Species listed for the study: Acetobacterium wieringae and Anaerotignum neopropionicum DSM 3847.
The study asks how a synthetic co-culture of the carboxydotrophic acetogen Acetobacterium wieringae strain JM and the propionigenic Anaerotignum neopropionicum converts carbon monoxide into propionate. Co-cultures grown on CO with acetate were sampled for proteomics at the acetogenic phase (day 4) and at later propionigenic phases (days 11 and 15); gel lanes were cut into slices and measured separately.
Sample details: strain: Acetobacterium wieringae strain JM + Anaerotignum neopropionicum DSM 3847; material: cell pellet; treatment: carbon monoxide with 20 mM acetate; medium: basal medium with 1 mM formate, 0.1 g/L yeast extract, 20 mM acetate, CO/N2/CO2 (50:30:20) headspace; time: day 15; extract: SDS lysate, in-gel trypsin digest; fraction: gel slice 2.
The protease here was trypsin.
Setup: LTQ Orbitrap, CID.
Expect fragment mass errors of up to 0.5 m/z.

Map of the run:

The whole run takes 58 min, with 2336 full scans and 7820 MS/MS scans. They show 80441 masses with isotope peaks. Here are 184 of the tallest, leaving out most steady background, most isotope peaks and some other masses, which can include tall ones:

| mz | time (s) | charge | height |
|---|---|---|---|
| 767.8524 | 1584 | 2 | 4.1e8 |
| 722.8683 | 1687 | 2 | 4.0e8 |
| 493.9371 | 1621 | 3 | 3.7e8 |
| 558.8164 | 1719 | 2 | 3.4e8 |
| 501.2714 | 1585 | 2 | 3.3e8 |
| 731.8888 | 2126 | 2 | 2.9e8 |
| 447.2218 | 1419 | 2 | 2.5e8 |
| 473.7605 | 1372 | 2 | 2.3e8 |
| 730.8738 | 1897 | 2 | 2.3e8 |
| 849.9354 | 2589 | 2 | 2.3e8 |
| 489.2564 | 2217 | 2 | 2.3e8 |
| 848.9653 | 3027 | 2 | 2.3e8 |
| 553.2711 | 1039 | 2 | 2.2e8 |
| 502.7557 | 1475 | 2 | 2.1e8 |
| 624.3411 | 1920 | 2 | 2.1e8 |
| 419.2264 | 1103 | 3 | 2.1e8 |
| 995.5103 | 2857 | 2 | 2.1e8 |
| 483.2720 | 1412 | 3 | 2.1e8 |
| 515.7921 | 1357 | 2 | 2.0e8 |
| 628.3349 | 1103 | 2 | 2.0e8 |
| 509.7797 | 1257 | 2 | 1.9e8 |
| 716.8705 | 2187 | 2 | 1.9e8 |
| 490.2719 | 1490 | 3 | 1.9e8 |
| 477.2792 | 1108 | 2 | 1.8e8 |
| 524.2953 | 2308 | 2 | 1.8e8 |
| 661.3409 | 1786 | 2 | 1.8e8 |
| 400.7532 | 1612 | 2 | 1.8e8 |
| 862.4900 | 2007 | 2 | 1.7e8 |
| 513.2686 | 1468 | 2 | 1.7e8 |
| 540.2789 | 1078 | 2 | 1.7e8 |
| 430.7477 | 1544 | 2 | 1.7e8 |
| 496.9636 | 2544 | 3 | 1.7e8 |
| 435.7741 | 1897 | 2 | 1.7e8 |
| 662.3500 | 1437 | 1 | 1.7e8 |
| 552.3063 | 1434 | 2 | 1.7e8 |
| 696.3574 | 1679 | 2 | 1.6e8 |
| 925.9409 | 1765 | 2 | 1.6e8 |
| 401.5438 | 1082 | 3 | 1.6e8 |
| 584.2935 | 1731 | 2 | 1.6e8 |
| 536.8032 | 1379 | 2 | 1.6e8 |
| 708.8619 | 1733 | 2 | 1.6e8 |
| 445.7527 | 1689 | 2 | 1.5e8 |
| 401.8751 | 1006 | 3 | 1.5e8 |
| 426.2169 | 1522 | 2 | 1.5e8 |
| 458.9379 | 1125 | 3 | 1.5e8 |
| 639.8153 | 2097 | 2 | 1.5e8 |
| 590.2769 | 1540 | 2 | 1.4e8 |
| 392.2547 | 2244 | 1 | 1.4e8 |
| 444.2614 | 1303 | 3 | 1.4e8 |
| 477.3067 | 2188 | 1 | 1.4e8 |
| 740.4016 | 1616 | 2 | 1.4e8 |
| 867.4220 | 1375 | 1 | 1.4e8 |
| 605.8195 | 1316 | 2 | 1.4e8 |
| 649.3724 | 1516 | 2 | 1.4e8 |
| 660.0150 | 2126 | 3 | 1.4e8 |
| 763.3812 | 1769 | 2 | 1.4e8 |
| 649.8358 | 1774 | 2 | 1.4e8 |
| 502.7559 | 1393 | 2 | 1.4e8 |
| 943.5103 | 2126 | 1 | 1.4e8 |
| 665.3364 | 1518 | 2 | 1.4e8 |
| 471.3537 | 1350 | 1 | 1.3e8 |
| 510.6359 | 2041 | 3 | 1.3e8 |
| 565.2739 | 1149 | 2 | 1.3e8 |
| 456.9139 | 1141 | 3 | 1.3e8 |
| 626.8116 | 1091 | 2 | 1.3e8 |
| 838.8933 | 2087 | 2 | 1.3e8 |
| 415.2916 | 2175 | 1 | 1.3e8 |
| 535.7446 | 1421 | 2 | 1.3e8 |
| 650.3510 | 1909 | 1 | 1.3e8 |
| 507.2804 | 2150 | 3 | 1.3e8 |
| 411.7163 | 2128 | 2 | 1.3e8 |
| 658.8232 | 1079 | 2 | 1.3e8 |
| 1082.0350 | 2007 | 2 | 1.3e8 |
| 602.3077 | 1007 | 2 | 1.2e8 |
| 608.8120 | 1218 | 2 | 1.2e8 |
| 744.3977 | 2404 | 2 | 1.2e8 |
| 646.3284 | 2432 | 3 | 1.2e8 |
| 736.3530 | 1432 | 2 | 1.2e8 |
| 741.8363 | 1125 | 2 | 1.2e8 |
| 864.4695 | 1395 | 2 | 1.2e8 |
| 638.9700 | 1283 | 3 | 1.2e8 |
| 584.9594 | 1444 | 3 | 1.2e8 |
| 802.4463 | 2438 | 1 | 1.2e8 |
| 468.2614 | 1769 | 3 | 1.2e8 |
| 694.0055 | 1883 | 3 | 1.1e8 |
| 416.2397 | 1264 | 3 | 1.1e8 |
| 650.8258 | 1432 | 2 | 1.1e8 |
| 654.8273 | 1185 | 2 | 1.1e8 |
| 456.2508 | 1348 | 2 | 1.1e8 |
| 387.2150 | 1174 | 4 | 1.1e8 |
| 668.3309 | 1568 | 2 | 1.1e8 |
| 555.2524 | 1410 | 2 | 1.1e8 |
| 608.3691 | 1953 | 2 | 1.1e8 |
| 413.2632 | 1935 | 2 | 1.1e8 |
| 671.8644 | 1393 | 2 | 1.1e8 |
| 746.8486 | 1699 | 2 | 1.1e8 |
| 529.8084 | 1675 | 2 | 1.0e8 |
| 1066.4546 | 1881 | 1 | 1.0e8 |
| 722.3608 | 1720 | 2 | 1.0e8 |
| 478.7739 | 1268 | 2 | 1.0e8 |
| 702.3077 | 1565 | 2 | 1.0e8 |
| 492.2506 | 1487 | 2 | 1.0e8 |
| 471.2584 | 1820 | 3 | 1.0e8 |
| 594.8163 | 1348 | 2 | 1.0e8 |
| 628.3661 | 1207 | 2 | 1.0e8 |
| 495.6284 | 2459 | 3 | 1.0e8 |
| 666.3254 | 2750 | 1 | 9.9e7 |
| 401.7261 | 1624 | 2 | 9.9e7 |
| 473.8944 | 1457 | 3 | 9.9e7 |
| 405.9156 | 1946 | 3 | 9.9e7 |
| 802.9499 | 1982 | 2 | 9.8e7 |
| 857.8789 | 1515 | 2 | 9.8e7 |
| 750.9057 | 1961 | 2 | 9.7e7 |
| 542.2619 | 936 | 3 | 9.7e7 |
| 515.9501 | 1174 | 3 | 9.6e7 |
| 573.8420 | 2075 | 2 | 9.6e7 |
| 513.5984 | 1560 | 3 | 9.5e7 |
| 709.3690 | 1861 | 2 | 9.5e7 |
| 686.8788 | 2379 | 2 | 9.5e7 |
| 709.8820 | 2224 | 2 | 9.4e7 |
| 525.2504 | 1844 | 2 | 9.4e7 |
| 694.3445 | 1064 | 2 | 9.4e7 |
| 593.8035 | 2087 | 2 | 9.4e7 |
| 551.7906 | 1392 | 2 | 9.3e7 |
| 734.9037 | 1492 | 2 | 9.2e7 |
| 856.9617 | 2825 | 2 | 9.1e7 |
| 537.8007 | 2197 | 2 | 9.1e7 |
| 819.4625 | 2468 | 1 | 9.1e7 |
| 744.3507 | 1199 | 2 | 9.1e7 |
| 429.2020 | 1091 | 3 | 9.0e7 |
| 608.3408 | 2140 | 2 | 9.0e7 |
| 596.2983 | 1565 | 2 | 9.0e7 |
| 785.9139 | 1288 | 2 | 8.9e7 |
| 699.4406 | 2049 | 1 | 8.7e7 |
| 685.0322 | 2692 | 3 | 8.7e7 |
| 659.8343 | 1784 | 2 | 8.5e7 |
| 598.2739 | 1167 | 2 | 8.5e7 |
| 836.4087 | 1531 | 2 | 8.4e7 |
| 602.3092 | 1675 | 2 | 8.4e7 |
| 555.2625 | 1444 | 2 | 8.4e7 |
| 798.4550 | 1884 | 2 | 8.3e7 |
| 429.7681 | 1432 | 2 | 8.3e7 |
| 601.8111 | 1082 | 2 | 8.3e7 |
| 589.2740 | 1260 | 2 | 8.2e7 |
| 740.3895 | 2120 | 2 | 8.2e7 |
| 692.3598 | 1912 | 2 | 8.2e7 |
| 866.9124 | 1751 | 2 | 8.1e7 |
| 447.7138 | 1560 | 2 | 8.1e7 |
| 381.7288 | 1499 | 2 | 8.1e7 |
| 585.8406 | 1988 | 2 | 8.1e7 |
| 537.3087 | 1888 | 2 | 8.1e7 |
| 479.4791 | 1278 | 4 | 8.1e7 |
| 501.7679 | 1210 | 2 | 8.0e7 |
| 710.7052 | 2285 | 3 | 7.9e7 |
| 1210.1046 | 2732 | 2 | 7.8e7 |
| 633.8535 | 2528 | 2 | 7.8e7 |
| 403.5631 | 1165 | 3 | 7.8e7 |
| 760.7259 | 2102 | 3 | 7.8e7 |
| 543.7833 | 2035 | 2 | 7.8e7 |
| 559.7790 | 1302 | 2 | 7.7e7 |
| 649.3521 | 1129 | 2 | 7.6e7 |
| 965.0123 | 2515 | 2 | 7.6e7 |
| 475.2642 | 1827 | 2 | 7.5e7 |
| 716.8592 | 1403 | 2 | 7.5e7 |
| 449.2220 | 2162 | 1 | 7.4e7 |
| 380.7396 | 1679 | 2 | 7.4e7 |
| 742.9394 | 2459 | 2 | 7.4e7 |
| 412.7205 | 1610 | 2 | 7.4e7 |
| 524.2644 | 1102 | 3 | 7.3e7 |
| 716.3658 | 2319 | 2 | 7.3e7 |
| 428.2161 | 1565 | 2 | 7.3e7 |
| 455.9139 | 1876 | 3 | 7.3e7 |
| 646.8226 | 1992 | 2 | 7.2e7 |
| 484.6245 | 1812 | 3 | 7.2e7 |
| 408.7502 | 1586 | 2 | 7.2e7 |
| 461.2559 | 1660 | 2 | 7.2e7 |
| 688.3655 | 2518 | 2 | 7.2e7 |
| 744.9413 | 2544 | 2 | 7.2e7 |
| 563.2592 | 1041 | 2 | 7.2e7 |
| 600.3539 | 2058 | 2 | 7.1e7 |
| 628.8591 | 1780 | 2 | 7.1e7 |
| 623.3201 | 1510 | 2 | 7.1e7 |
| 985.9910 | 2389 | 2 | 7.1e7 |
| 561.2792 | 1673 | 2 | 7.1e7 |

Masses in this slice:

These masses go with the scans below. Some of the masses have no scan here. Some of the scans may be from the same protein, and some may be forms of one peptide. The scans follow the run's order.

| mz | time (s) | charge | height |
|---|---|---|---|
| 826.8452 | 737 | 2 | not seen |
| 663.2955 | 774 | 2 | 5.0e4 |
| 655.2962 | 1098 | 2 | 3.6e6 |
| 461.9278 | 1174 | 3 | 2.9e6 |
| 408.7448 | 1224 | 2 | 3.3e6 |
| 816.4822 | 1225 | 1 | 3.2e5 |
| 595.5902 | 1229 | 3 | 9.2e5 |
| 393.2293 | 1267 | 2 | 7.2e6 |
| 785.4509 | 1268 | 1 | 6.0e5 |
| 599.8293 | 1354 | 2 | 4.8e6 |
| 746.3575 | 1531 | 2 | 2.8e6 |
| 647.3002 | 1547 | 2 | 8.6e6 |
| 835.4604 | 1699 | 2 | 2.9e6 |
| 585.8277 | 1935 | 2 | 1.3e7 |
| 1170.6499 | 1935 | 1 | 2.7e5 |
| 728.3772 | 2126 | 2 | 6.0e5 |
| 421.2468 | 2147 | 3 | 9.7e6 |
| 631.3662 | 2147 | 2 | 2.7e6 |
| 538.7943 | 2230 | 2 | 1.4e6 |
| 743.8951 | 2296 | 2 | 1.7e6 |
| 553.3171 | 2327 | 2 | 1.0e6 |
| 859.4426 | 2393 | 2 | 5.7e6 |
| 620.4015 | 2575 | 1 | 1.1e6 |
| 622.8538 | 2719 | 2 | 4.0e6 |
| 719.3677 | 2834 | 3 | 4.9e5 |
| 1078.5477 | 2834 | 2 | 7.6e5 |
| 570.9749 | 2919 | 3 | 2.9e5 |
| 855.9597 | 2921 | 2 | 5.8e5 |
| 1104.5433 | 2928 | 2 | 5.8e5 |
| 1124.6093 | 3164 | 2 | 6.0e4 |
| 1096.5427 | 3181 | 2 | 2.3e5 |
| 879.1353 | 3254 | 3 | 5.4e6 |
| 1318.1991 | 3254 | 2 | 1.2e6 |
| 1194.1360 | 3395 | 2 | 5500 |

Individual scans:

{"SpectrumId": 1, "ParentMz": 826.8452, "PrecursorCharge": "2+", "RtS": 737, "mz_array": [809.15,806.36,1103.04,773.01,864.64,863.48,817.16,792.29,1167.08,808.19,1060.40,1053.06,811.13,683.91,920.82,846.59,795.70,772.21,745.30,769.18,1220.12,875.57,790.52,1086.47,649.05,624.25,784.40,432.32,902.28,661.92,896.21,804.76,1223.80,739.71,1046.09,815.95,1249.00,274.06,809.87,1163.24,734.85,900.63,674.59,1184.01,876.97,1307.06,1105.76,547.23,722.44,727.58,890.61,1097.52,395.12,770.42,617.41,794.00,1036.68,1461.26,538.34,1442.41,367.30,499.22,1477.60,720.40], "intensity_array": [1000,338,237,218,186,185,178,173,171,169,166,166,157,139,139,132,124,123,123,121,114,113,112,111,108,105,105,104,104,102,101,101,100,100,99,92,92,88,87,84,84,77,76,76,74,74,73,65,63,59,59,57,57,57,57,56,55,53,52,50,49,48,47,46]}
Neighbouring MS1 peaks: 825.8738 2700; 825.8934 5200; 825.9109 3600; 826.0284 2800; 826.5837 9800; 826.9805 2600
Peptide: no peptide assigned

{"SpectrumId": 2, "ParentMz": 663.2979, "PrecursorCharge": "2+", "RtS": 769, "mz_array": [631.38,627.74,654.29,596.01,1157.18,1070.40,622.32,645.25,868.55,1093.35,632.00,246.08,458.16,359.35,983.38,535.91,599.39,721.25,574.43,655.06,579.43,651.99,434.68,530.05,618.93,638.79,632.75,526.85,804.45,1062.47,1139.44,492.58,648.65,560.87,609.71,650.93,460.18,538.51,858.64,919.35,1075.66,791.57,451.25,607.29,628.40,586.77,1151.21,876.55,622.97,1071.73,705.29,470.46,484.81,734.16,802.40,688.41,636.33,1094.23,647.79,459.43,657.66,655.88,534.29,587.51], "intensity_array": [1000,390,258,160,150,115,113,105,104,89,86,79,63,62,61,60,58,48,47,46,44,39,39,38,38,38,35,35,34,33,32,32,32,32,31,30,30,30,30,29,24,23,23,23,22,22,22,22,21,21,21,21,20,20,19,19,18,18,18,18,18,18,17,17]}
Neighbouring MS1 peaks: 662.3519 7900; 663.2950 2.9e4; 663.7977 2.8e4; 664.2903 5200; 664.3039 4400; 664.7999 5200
Peptide: APSSDM(ox)M(ox)NTLAR
Estimated probability: 0.99
Fragment matches: y2 246.08; y3 359.35; y7^2 434.68; b5 458.16; y4 460.18; y5 574.43; y11^2 627.74; parent-H2O^2 654.29; y6 721.25; b7-H2O 734.16; y7 868.55; y8 983.38; b10-H2O 1062.47; y9 1070.40; y10-H2O 1139.44; y10 1157.18

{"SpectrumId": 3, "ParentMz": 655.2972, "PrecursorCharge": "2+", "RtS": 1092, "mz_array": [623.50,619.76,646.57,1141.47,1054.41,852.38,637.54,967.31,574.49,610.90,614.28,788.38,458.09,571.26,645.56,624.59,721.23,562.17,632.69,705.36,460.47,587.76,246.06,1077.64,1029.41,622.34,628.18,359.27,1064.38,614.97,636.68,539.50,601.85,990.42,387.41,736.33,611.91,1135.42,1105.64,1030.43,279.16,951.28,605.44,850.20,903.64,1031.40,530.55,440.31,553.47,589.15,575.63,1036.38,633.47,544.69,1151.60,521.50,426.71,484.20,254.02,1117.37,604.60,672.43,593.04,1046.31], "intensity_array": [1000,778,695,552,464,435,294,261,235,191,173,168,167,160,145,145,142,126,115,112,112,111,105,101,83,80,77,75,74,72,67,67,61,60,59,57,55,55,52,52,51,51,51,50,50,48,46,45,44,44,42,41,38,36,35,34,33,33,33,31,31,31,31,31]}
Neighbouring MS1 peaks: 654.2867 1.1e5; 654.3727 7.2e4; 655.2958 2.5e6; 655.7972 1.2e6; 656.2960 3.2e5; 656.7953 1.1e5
Relative to scan 2, the neutral mass is about 16.00 Da lighter. The peaks in common include scan 2's b5, y2, y3 and y6. Moved by the same mass, divided by the ion's charge: that scan's y7 to 852.38, y7^2 to 426.71, y8 to 967.31, y9 to 1054.41, y10 to 1141.47.
Peptide: APSSDMM(ox)NTLAR
Estimated probability: 0.65
Close rivals: APSSDM(ox)MNTLAR [0.30]
Fragment matches for the leading candidate: y2 246.06; y3 359.27; y7^2 426.71; b5 458.09; y8^2 484.20; y10-H2O^2 562.17; y10^2 or b6-H2O 571.26; b6 589.15; y11-H2O^2 610.90; y11^2 619.76; parent-H2O^2 646.57; y6 721.23; b7 736.33; b8 850.20; y7 852.38; b9 951.28; y8 967.31; b10-H2O 1046.31; y9 1054.41; b10 1064.38; b11-H2O 1117.37; b11 1135.42; y10 1141.47

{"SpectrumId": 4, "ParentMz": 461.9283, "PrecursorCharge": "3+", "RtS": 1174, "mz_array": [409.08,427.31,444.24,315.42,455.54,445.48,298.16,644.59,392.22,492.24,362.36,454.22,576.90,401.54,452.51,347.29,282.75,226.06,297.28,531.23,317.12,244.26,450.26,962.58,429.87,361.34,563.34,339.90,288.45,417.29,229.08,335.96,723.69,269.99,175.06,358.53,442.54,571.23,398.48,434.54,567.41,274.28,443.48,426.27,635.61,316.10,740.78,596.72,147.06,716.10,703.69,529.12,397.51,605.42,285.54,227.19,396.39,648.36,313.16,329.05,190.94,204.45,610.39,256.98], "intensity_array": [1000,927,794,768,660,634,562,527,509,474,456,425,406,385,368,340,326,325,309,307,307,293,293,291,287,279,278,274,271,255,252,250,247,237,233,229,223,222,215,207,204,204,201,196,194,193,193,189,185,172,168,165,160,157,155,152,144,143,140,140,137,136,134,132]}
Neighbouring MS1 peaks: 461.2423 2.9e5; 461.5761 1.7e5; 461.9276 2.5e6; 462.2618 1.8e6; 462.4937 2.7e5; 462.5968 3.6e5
Peptide: GKANAQVANEIIR
Estimated probability: 0.75
Close rivals: anything else [0.25]
Fragment matches: y1 175.06; a3 229.08; b6^2 285.54; y6^2 358.53; y3 401.54; b10^2 492.24; b12^2 605.42; y5 644.59

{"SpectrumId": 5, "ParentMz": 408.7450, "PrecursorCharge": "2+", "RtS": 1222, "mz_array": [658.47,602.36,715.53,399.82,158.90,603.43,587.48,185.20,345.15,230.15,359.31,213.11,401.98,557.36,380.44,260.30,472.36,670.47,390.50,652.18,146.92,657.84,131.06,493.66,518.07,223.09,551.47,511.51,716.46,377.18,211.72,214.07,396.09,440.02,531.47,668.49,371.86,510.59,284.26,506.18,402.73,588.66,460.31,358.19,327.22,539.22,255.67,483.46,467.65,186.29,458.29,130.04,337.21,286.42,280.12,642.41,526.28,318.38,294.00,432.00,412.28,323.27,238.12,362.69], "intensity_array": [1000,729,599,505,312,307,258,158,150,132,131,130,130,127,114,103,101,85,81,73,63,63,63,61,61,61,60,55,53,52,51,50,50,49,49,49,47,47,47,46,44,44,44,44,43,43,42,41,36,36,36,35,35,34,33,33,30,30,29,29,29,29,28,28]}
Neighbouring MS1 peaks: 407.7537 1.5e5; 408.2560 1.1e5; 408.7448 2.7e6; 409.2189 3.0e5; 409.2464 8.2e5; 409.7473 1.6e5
Peptide: TGADIVIK
Estimated probability: 0.99
Fragment matches: a2 131.06; b3-NH3 213.11; b3 230.15; y2 260.30; b4-H2O 327.22; b4 345.15; y3 359.31; parent-H2O^2 399.82; b5 458.29; y4 472.36; b6 557.36; y5 587.48; y5 13C 588.66; y6 658.47; b7 670.47; y7 715.53; y7 13C 716.46

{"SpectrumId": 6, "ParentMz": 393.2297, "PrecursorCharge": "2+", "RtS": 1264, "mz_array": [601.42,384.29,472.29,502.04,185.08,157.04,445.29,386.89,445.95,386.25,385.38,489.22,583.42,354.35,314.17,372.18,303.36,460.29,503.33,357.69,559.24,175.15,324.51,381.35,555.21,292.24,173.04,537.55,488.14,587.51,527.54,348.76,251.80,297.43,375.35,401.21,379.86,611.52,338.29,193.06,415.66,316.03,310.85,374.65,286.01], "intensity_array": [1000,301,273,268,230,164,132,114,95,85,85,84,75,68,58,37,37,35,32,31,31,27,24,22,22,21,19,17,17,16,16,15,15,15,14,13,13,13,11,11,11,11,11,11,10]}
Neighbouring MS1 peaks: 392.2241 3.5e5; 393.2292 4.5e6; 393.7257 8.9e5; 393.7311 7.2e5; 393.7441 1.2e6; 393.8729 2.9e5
Peptide: ALESPLR
Estimated probability: 0.99
Fragment matches: y1-H2O or a2 157.04; y1 175.15; b2 185.08; b3 314.17; y6^2 357.69; parent-H2O^2 384.29; y4 472.29; y5 601.42

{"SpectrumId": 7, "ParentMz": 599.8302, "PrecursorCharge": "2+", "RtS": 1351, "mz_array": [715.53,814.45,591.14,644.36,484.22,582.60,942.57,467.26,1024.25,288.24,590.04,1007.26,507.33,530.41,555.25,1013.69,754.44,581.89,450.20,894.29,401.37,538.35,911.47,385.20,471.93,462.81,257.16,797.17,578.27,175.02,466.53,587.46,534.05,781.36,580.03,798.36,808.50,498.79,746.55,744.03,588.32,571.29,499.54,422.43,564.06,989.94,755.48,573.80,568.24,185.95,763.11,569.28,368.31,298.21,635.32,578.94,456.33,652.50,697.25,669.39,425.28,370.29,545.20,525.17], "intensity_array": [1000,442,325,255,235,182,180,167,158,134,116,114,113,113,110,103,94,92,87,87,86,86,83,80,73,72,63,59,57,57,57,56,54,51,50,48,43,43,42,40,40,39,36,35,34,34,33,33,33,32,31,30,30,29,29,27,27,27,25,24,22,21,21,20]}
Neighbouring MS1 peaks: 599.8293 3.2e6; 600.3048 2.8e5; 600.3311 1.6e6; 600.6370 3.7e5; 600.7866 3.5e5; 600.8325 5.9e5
Peptide: ANAQVANEIIR
Estimated probability: 0.99
Fragment matches: y1 175.02; b3 257.16; y2 288.24; b4-NH3 368.31; b4 385.20; y3 401.37; b5-NH3 467.26; y8^2 471.93; b5 484.22; y9^2 507.33; y4 530.41; b6-NH3 538.35; b6 555.25; parent-H2O^2 591.14; y5 644.36; b7 669.39; y6 715.53; b8-NH3 781.36; y7 814.45; b9 911.47; y8 942.57; y9 1013.69

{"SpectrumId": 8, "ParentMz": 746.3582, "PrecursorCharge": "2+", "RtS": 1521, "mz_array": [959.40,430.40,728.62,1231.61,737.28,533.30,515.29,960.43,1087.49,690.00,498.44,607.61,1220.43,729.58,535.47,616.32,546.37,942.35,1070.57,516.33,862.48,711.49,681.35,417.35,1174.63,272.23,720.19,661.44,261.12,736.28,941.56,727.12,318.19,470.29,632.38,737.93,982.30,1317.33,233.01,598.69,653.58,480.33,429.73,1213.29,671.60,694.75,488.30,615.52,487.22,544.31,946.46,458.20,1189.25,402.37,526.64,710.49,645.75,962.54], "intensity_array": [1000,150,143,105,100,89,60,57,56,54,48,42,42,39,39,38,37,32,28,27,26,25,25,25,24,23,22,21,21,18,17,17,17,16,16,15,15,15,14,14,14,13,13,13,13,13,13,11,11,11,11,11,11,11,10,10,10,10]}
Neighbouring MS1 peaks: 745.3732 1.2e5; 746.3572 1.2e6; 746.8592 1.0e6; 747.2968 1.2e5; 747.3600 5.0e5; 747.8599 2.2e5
Peptide: LFGSQPNSDELER
Estimated probability: 0.99
Fragment matches: b2 261.12; y3 417.35; b5-H2O 515.29; b5 533.30; y9-H2O^2 535.47; y4 546.37; y11^2 616.32; y5 661.44; y12^2 690.00; parent-H2O^2 737.28; y7 862.48; b9 946.46; y8 959.40; y8 13C 960.43; y9-NH3 1070.57; y9 1087.49; y10 1174.63; y11 1231.61

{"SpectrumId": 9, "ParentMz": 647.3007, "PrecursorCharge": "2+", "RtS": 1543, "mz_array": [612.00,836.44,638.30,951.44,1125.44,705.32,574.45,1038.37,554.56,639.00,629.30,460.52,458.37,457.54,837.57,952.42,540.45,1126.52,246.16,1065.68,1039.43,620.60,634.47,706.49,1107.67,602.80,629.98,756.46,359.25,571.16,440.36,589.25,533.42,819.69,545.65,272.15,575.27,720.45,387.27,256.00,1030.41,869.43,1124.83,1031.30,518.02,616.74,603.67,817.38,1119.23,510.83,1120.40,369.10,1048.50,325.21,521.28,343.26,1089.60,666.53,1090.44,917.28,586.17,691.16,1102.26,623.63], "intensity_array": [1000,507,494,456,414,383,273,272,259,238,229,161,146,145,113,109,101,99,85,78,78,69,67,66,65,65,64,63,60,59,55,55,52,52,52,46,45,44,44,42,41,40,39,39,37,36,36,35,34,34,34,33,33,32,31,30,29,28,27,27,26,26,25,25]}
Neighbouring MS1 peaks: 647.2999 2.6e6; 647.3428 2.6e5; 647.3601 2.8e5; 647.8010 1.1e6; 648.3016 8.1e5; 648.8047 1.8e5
Relative to scan 2, the neutral mass is about 31.99 Da lighter. The peaks in common include scan 2's b5, y2, y3, y4 and y5. Shifted by that mass, divided by the ion's charge: that scan's y7 to 836.44, y8 to 951.44, y9 to 1038.37, y10 to 1125.44, y11^2 to 612.00.
Peptide: APSSDMMNTLAR
Estimated probability: 0.99
Fragment matches: y2 246.16; b3 256.00; b4-H2O 325.21; b4 343.26; y3 359.25; b5 458.37; y4 460.52; b6-H2O 571.16; y5 574.45; y5 13C 575.27; b6 589.25; y11^2 612.00; parent-H2O^2 638.30; y6 705.32; y6 13C 706.49; b7 720.45; b8-NH3 817.38; y7 836.44; y7 13C 837.57; b9-H2O 917.28; y8 951.44; y8 13C 952.42; b10-H2O 1030.41; y9 1038.37; y9 13C 1039.43; b10 1048.50; y10 1125.44; y10 13C 1126.52

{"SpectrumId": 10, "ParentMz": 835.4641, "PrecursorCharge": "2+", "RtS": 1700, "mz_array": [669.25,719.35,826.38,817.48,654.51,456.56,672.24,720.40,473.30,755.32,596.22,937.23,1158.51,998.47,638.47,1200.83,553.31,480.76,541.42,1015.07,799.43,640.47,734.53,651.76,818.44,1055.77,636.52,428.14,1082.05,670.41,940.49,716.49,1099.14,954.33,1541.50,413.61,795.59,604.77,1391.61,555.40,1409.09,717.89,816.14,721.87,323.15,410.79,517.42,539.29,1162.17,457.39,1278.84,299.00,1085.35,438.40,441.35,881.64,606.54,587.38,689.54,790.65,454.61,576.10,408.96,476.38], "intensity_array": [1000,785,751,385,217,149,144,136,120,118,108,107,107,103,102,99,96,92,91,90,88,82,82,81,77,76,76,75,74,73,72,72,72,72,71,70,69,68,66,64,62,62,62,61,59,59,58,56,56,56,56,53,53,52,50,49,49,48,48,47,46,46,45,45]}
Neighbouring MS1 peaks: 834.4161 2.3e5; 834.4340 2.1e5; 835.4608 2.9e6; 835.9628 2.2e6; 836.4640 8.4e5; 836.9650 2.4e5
Peptide: unidentified

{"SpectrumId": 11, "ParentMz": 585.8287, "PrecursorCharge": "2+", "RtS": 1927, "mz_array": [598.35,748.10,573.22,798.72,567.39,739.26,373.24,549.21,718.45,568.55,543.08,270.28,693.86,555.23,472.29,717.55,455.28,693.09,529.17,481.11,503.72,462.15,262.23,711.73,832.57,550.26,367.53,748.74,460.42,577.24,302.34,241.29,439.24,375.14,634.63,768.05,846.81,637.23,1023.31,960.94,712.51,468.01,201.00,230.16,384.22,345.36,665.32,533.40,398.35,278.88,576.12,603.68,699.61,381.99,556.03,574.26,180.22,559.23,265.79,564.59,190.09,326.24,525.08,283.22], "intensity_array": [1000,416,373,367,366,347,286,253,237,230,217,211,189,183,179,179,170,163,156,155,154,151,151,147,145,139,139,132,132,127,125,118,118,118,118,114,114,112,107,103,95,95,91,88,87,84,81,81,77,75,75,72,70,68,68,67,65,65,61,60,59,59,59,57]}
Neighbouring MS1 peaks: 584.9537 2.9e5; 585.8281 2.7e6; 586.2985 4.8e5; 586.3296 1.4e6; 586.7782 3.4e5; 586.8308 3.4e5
Peptide: ASDVSIPNVLR
Estimated probability: 0.90
Fragment matches: y2-H2O 270.28; a4 345.36; b4 373.24; b5 460.42; b6-H2O 555.23; b6-H2O 13C 556.03; b6 573.22; b6 13C 574.26; y5 598.35; y6 711.73; y7 798.72

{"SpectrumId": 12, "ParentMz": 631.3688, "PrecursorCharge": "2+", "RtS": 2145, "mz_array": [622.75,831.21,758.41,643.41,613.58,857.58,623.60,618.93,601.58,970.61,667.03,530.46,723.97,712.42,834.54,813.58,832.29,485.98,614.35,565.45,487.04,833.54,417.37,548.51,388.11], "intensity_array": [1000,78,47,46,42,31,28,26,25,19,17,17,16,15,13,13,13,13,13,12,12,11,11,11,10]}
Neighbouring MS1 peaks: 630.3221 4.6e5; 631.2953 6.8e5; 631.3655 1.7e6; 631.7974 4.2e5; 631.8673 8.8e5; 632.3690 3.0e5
Peptide: QYLVDLLNKR
Estimated probability: 0.99
Fragment matches: parent-H2O^2 622.75; y5 643.41; y6 758.41; y7 857.58

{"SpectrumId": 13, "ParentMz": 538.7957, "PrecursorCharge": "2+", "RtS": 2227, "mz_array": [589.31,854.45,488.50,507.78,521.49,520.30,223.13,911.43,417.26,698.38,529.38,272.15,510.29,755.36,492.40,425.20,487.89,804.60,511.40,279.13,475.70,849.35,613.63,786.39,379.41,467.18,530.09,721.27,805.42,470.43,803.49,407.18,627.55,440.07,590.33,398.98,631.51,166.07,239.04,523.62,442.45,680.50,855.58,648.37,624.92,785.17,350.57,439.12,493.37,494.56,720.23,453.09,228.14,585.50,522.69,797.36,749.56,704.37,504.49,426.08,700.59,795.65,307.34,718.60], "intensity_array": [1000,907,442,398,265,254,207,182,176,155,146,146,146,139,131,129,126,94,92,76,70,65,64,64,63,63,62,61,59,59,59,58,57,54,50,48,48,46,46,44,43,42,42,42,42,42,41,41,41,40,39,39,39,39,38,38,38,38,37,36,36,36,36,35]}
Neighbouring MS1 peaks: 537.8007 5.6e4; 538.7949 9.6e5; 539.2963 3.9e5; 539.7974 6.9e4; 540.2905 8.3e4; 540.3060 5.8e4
Peptide: VKEMPLGVGF
Estimated probability: 0.99
Fragment matches: y1 166.07; y2 223.13; b2 228.14; y5 492.40; y5 13C 493.37; y6 589.31; y6 13C 590.33; b6 698.38; b7 755.36; y8 849.35; b8 854.45; b8 13C 855.58; b9 911.43

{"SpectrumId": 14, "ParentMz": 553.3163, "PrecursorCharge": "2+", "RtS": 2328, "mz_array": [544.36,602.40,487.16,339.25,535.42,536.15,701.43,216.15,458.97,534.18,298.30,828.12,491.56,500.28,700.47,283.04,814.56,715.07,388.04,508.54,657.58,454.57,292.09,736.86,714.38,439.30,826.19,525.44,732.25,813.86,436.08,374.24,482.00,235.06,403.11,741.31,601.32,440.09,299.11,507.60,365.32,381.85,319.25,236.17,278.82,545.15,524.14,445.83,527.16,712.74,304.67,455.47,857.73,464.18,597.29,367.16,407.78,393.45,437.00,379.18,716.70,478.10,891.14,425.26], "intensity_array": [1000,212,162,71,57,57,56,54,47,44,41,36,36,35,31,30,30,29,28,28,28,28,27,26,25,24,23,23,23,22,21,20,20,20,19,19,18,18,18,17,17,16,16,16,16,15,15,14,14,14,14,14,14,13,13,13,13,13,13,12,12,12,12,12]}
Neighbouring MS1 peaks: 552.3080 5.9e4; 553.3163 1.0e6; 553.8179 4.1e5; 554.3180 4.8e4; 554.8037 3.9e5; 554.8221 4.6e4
Peptide: QYLVDLLNK
Estimated probability: 0.98
Fragment matches: b2 292.09; y3 374.24; y4 or b4-NH3 487.16; parent-H2O^2 544.36; y5 602.40; y6 701.43; b6-H2O 714.38; y7 814.56

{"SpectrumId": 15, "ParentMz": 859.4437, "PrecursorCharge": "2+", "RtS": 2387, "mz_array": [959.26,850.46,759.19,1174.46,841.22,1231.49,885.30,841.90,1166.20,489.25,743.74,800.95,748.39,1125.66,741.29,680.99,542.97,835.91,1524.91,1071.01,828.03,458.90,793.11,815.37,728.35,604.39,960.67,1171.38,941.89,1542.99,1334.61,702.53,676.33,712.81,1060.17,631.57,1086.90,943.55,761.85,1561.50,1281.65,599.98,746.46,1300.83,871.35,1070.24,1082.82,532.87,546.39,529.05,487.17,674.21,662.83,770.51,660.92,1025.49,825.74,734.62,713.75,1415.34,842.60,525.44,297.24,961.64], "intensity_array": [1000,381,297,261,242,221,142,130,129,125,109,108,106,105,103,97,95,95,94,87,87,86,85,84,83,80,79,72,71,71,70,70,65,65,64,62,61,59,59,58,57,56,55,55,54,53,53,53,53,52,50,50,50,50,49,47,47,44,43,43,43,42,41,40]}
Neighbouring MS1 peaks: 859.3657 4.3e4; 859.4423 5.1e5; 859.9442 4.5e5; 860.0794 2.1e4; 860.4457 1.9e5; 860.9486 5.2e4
Relative to scan 8, the neutral mass is about 226.17 Da heavier. The peaks in common include scan 8's y4, y8, y10 and y11. Moved by the same mass: scan 8's b2 to 487.17 (b4 here), b5 to 759.19 (b7 here).
Peptide: LLLFGSQPNSDELER
Estimated probability: 0.99
Fragment matches: b4 487.17; y4 546.39; y12-H2O^2 680.99; b7-H2O 741.29; y13^2 746.46; y6 748.39; b7 759.19; parent-H2O^2 850.46; y8 959.26; y10 1174.46; y11 1231.49

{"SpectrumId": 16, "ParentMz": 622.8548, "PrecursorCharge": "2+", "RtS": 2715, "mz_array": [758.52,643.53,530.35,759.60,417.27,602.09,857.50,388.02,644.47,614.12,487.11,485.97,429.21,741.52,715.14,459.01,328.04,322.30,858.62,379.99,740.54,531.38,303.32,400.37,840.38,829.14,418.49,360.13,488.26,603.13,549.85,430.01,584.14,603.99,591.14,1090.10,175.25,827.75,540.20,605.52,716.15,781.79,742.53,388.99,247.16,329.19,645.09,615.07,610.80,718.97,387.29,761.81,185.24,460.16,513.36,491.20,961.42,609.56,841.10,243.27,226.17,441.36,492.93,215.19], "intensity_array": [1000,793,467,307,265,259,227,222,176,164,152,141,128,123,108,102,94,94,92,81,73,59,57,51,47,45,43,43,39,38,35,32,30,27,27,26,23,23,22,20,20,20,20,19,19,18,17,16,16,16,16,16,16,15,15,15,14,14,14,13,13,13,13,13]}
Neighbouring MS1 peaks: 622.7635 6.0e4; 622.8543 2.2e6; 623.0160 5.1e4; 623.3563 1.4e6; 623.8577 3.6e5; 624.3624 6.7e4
Compared with scan 12, the neutral mass is about 17.03 Da lighter. Shared peaks include scan 12's y5, y6 and y7.
Peptide: (pyro)-QYLVDLLNKR
Estimated probability: 0.99
Fragment matches: y1 175.25; y2 303.32; y5^2 322.30; a3 360.13; y6^2 379.99; b3 388.02; b3 13C 388.99; y3-NH3 400.37; y3 417.27; y7^2 429.21; y8^2 485.97; b4 487.11; b4 13C 488.26; y4 530.35; y4 13C 531.38; b5-H2O 584.14; b5 602.09; b5 13C 603.13; parent-H2O^2 614.12; y5 643.53; y5 13C 644.47; b6 715.14; b6 13C 716.15; y6-H2O 740.54; y6-NH3 741.52; y6-NH3 13C 742.53; y6 758.52; y6 13C 759.60; y7-NH3 840.38; y7 857.50; y7 13C 858.62

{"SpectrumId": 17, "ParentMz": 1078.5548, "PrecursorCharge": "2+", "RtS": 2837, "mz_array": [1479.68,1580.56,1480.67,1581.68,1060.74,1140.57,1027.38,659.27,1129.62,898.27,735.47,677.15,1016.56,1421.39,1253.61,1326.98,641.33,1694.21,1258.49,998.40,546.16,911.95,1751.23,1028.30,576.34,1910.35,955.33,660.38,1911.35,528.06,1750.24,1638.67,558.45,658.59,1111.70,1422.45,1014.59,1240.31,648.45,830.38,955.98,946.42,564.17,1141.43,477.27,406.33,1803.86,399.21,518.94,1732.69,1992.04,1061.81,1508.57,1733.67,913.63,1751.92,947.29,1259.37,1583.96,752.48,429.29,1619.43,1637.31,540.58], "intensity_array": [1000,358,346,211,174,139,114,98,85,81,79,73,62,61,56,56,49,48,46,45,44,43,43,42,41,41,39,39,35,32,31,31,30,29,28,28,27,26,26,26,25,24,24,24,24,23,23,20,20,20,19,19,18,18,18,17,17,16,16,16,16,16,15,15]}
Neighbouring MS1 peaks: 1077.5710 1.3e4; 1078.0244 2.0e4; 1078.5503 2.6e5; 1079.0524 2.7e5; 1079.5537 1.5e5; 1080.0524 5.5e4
Peptide: VFSEITPEIIEYSELC(cam)VK
Estimated probability: 0.90
Fragment matches: y3 406.33; b5-H2O 558.45; b5 576.34; y5 648.45; b6-H2O 659.27; b6-H2O 13C 660.38; b6 677.15; y6 735.47; y7 898.27; y15^2 911.95; b9-H2O 998.40; b9 1016.56; y8 1027.38; y8 13C 1028.30; b10-H2O 1111.70; b10 1129.62; y9 1140.57; y9 13C 1141.43; y10 1253.61; b11 1258.49; b11 13C 1259.37; y12 1479.68; y12 13C 1480.67; y13 1580.56; y13 13C 1581.68

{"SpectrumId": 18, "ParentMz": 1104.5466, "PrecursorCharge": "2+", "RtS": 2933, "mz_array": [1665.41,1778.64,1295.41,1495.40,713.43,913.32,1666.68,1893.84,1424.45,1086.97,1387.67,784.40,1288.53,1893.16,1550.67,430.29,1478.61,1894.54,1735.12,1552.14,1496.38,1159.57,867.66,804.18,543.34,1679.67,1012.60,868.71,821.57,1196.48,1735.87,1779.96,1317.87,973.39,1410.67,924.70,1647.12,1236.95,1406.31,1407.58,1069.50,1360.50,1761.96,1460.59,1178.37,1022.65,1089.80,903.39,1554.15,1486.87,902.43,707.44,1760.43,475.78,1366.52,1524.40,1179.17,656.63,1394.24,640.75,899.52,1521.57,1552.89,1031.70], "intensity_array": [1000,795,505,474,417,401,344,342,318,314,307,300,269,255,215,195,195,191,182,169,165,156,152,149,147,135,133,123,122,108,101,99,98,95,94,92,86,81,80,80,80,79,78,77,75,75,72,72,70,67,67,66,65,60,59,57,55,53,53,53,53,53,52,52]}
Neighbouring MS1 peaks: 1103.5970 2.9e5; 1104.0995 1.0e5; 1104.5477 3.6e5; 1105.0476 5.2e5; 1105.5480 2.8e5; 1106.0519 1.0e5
Peptide: NALTEEYVEM(ox)VEAGILDPAK
Estimated probability: 0.99
Fragment matches: y4 430.29; y5 543.34; y7 713.43; y8 784.40; b7-NH3 804.18; b8-H2O 902.43; b8-NH3 903.39; y9 913.32; y10 1012.60; y11 1159.57; b10-H2O 1178.37; b10-H2O 13C 1179.17; b10 1196.48; y12 1288.53; b11 1295.41; y13 1387.67; b12-NH3 1407.58; b12 1424.45; b13-NH3 1478.61; b13 1495.40; b13 13C 1496.38; y14 1550.67; b15 1665.41; y15 1679.67; b16 1778.64; b17 1893.84

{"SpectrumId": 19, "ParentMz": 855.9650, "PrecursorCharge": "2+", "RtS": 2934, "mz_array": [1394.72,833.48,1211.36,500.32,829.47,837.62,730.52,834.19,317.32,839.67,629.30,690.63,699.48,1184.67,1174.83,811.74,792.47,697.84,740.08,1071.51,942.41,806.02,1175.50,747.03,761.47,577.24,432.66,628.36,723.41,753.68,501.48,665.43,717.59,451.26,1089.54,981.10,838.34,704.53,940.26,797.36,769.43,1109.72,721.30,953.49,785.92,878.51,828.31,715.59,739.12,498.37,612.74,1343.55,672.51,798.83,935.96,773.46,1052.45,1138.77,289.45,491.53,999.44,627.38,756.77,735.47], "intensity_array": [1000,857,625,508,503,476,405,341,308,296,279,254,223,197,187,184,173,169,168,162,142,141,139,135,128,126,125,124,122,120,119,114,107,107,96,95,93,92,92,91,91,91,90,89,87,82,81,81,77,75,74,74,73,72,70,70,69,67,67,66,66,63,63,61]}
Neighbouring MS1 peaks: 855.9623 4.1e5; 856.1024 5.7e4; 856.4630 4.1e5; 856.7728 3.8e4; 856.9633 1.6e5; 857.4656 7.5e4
Peptide: C(cam)GVPLIEIVTEPDLR
Estimated probability: 0.99
Fragment matches: b3 317.32; y4 500.32; y4 13C 501.48; y5 629.30; y12^2 697.84; y6 730.52; b7 769.43; y7 829.47; y8 942.41; y9 1071.51; y10 1184.67; b11 1211.36; y12 1394.72

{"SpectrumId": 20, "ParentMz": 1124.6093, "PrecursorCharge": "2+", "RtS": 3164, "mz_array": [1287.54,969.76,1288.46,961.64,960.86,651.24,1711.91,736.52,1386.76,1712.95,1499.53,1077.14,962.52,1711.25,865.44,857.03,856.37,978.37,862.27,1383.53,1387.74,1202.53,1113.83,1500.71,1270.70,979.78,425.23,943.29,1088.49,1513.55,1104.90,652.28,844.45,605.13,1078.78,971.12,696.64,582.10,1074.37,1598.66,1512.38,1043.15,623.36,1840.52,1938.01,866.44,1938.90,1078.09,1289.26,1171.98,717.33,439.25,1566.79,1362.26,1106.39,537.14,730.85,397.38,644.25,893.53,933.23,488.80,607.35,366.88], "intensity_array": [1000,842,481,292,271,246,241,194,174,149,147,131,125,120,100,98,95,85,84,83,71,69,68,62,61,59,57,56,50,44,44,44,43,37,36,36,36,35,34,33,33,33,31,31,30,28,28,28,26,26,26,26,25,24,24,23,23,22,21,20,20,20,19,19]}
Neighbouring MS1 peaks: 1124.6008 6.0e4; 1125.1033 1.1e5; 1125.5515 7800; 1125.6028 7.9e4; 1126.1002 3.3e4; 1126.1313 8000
Peptide: YFPEPDLVPIVLEPSYIEK
Estimated probability: 0.90
Fragment matches: b4 537.14; y11^2 644.25; y6 736.52; b7-H2O 844.45; y15^2 856.37; b7 862.27; y7 865.44; y7 13C 866.44; b8-H2O 943.29; b8 or y8-NH3 961.64; y17^2 969.76; y8 978.37; y18^2 1043.15; y11 1287.54; y11 13C 1288.46; b12 1383.53; y12 1386.76; y12 13C 1387.74; y13 1499.53; y13 13C 1500.71; y15 1711.91; y15 13C 1712.95; y17 1938.01; y17 13C 1938.90

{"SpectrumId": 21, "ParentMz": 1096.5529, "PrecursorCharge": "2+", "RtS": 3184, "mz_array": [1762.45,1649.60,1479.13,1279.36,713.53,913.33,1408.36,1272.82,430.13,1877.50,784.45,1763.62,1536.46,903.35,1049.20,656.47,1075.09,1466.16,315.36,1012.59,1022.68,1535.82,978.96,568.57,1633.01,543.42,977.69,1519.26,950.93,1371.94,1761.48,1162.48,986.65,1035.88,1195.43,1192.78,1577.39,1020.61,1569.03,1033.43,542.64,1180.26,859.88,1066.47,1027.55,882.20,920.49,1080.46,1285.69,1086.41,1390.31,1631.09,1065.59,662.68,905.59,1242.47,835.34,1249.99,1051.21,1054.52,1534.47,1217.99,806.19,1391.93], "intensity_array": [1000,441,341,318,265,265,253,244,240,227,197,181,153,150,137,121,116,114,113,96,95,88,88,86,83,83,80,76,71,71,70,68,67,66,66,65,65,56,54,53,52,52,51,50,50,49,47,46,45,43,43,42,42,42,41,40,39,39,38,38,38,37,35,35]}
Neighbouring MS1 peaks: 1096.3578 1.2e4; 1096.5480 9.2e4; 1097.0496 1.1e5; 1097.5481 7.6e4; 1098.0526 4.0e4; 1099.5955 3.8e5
Compared with scan 18, the neutral mass is about 15.99 Da lighter. The peaks in common include that scan's y4, y5, y7, y8, y9 and y10. Moved by the same mass: that scan's b10 to 1180.26, b11 to 1279.36, b12 to 1408.36, b15 to 1649.60, b16 to 1762.45.
Peptide: NALTEEYVEMVEAGILDPAK
Estimated probability: 0.90
Fragment matches: y4 430.13; y5 543.42; y6 656.47; y7 713.53; y8 784.45; b8-NH3 903.35; y9 913.33; b8 920.49; y10 1012.59; b9 1049.20; b10-H2O 1162.48; b10 1180.26; b11 1279.36; b12-H2O 1390.31; b12 1408.36; y14 1534.47; b14 1536.46; b15 1649.60; b16 1762.45; b16 13C 1763.62; b17 1877.50

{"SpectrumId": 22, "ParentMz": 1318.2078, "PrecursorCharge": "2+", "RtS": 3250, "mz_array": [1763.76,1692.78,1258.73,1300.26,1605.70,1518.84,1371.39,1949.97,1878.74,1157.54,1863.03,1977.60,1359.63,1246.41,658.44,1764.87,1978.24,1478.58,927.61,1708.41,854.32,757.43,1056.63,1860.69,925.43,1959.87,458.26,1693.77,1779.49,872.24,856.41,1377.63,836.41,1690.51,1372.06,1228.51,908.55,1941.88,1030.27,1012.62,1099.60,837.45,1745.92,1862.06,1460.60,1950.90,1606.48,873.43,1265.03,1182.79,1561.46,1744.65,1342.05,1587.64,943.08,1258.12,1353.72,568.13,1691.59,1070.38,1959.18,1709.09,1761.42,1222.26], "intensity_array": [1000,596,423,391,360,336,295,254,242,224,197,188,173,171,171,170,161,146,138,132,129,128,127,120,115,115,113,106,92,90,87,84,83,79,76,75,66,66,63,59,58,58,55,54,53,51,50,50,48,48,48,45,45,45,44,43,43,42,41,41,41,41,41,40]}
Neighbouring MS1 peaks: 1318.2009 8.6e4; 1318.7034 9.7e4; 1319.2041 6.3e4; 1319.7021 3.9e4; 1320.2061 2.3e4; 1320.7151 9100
Peptide: SALQNATSVASSFLTTEAVVAELPTK
Estimated probability: 0.90
Fragment matches: y4 458.26; b6-NH3 568.13; y6 658.44; y7 757.43; b9-H2O 854.32; y8 856.41; b9 872.24; b9 13C 873.43; b10-H2O 925.43; y9 927.61; b11-H2O 1012.62; b11 1030.27; y10 1056.63; b12-H2O 1099.60; y11 1157.54; y23^2 1182.79; b13-H2O 1246.41; y12 1258.73; y13-H2O 1353.72; b14-H2O 1359.63; y13 1371.39; b14 1377.63; b15-H2O 1460.60; b15 1478.58; y14 1518.84; y15-H2O 1587.64; y15 1605.70; y16 1692.78; y16 13C 1693.77; y17-H2O 1745.92; y17 1763.76; y17 13C 1764.87; b19-H2O 1860.69; y18 1863.03; b19 1878.74; y19 1949.97; y19 13C 1950.90; b20-H2O 1959.87

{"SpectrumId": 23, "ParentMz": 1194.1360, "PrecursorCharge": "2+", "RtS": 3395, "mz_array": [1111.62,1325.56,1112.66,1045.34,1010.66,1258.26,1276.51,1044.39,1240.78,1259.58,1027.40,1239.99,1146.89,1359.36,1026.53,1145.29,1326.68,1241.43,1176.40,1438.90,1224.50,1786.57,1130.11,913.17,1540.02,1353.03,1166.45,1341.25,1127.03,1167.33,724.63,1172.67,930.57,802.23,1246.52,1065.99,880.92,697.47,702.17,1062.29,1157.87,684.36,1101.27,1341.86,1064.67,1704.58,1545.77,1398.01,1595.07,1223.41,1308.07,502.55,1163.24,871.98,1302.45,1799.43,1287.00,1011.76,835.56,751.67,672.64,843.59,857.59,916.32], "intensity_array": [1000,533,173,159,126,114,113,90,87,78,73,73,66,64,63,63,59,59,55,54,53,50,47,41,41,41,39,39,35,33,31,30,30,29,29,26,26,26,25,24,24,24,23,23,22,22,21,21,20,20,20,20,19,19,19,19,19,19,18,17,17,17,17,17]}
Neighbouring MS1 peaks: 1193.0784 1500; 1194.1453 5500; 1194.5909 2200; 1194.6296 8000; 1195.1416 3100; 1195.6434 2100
Peptide: ENEQSMETITITPAQLVELLK
Estimated probability: 0.90
Fragment matches: y6-NH3 697.47; b6-NH3 702.17; y9 1010.66; y9 13C 1011.76; b9-H2O 1044.39; b9-NH3 1045.34; b9 1062.29; y10 1111.62; y10 13C 1112.66; b10-H2O 1145.29; b11-H2O 1258.26; b11-NH3 1259.58; b11 1276.51; y12 1325.56; y12 13C 1326.68; y13 1438.90; y14 1540.02; b14 1545.77

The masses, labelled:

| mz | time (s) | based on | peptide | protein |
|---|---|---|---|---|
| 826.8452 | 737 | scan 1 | unlabelled | - |
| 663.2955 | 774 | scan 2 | APSSDM(ox)M(ox)NTLAR | Citrate synthase (A0A5D0WTP2) |
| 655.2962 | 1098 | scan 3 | APSSDMM(ox)NTLAR (site uncertain) | Citrate synthase (A0A5D0WTP2) |
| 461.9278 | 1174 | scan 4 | GKANAQVANEIIR (uncertain) | Aspartyl/glutamyl-tRNA(Asn/Gln) amidotransferase subunit B (A0A1F2PGG8), if the peptide is right |
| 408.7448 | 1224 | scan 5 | TGADIVIK | groL |
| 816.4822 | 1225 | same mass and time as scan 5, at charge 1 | TGADIVIK | groL |
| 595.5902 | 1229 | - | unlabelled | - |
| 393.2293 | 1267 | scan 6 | ALESPLR | groL |
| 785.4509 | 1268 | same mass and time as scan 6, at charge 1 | ALESPLR | groL |
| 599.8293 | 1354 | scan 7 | ANAQVANEIIR | Aspartyl/glutamyl-tRNA(Asn/Gln) amidotransferase subunit B (A0A1F2PGG8) |
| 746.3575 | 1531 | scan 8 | LFGSQPNSDELER | Citrate synthase (A0A5D0WTP2) |
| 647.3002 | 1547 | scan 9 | APSSDMMNTLAR | Citrate synthase (A0A5D0WTP2) |
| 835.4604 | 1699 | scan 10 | unlabelled | - |
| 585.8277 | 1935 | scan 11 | ASDVSIPNVLR | Citrate synthase (A0A5D0WTP2) |
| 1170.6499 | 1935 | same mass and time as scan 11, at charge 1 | ASDVSIPNVLR | Citrate synthase (A0A5D0WTP2) |
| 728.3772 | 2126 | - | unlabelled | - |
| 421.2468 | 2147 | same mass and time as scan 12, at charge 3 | QYLVDLLNKR | Citrate synthase (A0A5D0WTP2) |
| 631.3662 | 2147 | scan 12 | QYLVDLLNKR | Citrate synthase (A0A5D0WTP2) |
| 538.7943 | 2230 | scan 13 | VKEMPLGVGF | groL |
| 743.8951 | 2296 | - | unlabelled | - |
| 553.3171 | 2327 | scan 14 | QYLVDLLNK | Citrate synthase (A0A5D0WTP2) |
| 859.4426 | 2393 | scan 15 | LLLFGSQPNSDELER | Citrate synthase (A0A5D0WTP2) |
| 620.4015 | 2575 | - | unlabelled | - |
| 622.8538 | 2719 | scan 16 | (pyro)-QYLVDLLNKR | Citrate synthase (A0A5D0WTP2) |
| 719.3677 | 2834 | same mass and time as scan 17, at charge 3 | VFSEITPEIIEYSELC(cam)VK | Citrate synthase (A0A5D0WTP2) |
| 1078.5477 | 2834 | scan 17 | VFSEITPEIIEYSELC(cam)VK | Citrate synthase (A0A5D0WTP2) |
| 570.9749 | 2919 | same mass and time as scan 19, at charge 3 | C(cam)GVPLIEIVTEPDLR | Aspartyl/glutamyl-tRNA(Asn/Gln) amidotransferase subunit B (A0A1F2PGG8) |
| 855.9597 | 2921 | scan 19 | C(cam)GVPLIEIVTEPDLR | Aspartyl/glutamyl-tRNA(Asn/Gln) amidotransferase subunit B (A0A1F2PGG8) |
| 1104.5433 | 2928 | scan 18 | NALTEEYVEM(ox)VEAGILDPAK | groL |
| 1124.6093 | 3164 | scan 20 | YFPEPDLVPIVLEPSYIEK | Aspartyl/glutamyl-tRNA(Asn/Gln) amidotransferase subunit B (A0A1F2PGG8) |
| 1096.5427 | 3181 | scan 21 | NALTEEYVEMVEAGILDPAK | groL |
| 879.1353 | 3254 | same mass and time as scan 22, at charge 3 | SALQNATSVASSFLTTEAVVAELPTK | groL |
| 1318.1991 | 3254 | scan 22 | SALQNATSVASSFLTTEAVVAELPTK | groL |
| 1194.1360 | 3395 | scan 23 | ENEQSMETITITPAQLVELLK | Aspartyl/glutamyl-tRNA(Asn/Gln) amidotransferase subunit B (A0A1F2PGG8) |

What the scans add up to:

- Scans 2, 3, 8, 9, 11, 12, 14, 15, 16 and 17: 7 peptides of Citrate synthase (FXB42_05570, A0A5D0WTP2, Acetobacterium wieringae). These scans cover residues 5-22, 103-117, 140-151, 163-173 and 310-319 of its 455 residues.
- Scans 5, 6, 13, 18, 21 and 22: 5 peptides of Chaperonin GroEL (groL, A0A136WF42, Anaerotignum neopropionicum). These scans cover residues 437-451, 468-497 and 501-526 of its 542 residues.
- Scans 7, 19, 20 and 23: 4 peptides of Aspartyl/glutamyl-tRNA(Asn/Gln) amidotransferase subunit B (gatB_2, A0A1F2PGG8, Acetobacterium wieringae). These scans cover residues 145-159, 270-288, 355-375 and 460-470 of its 478 residues. Scan 4 may belong here too.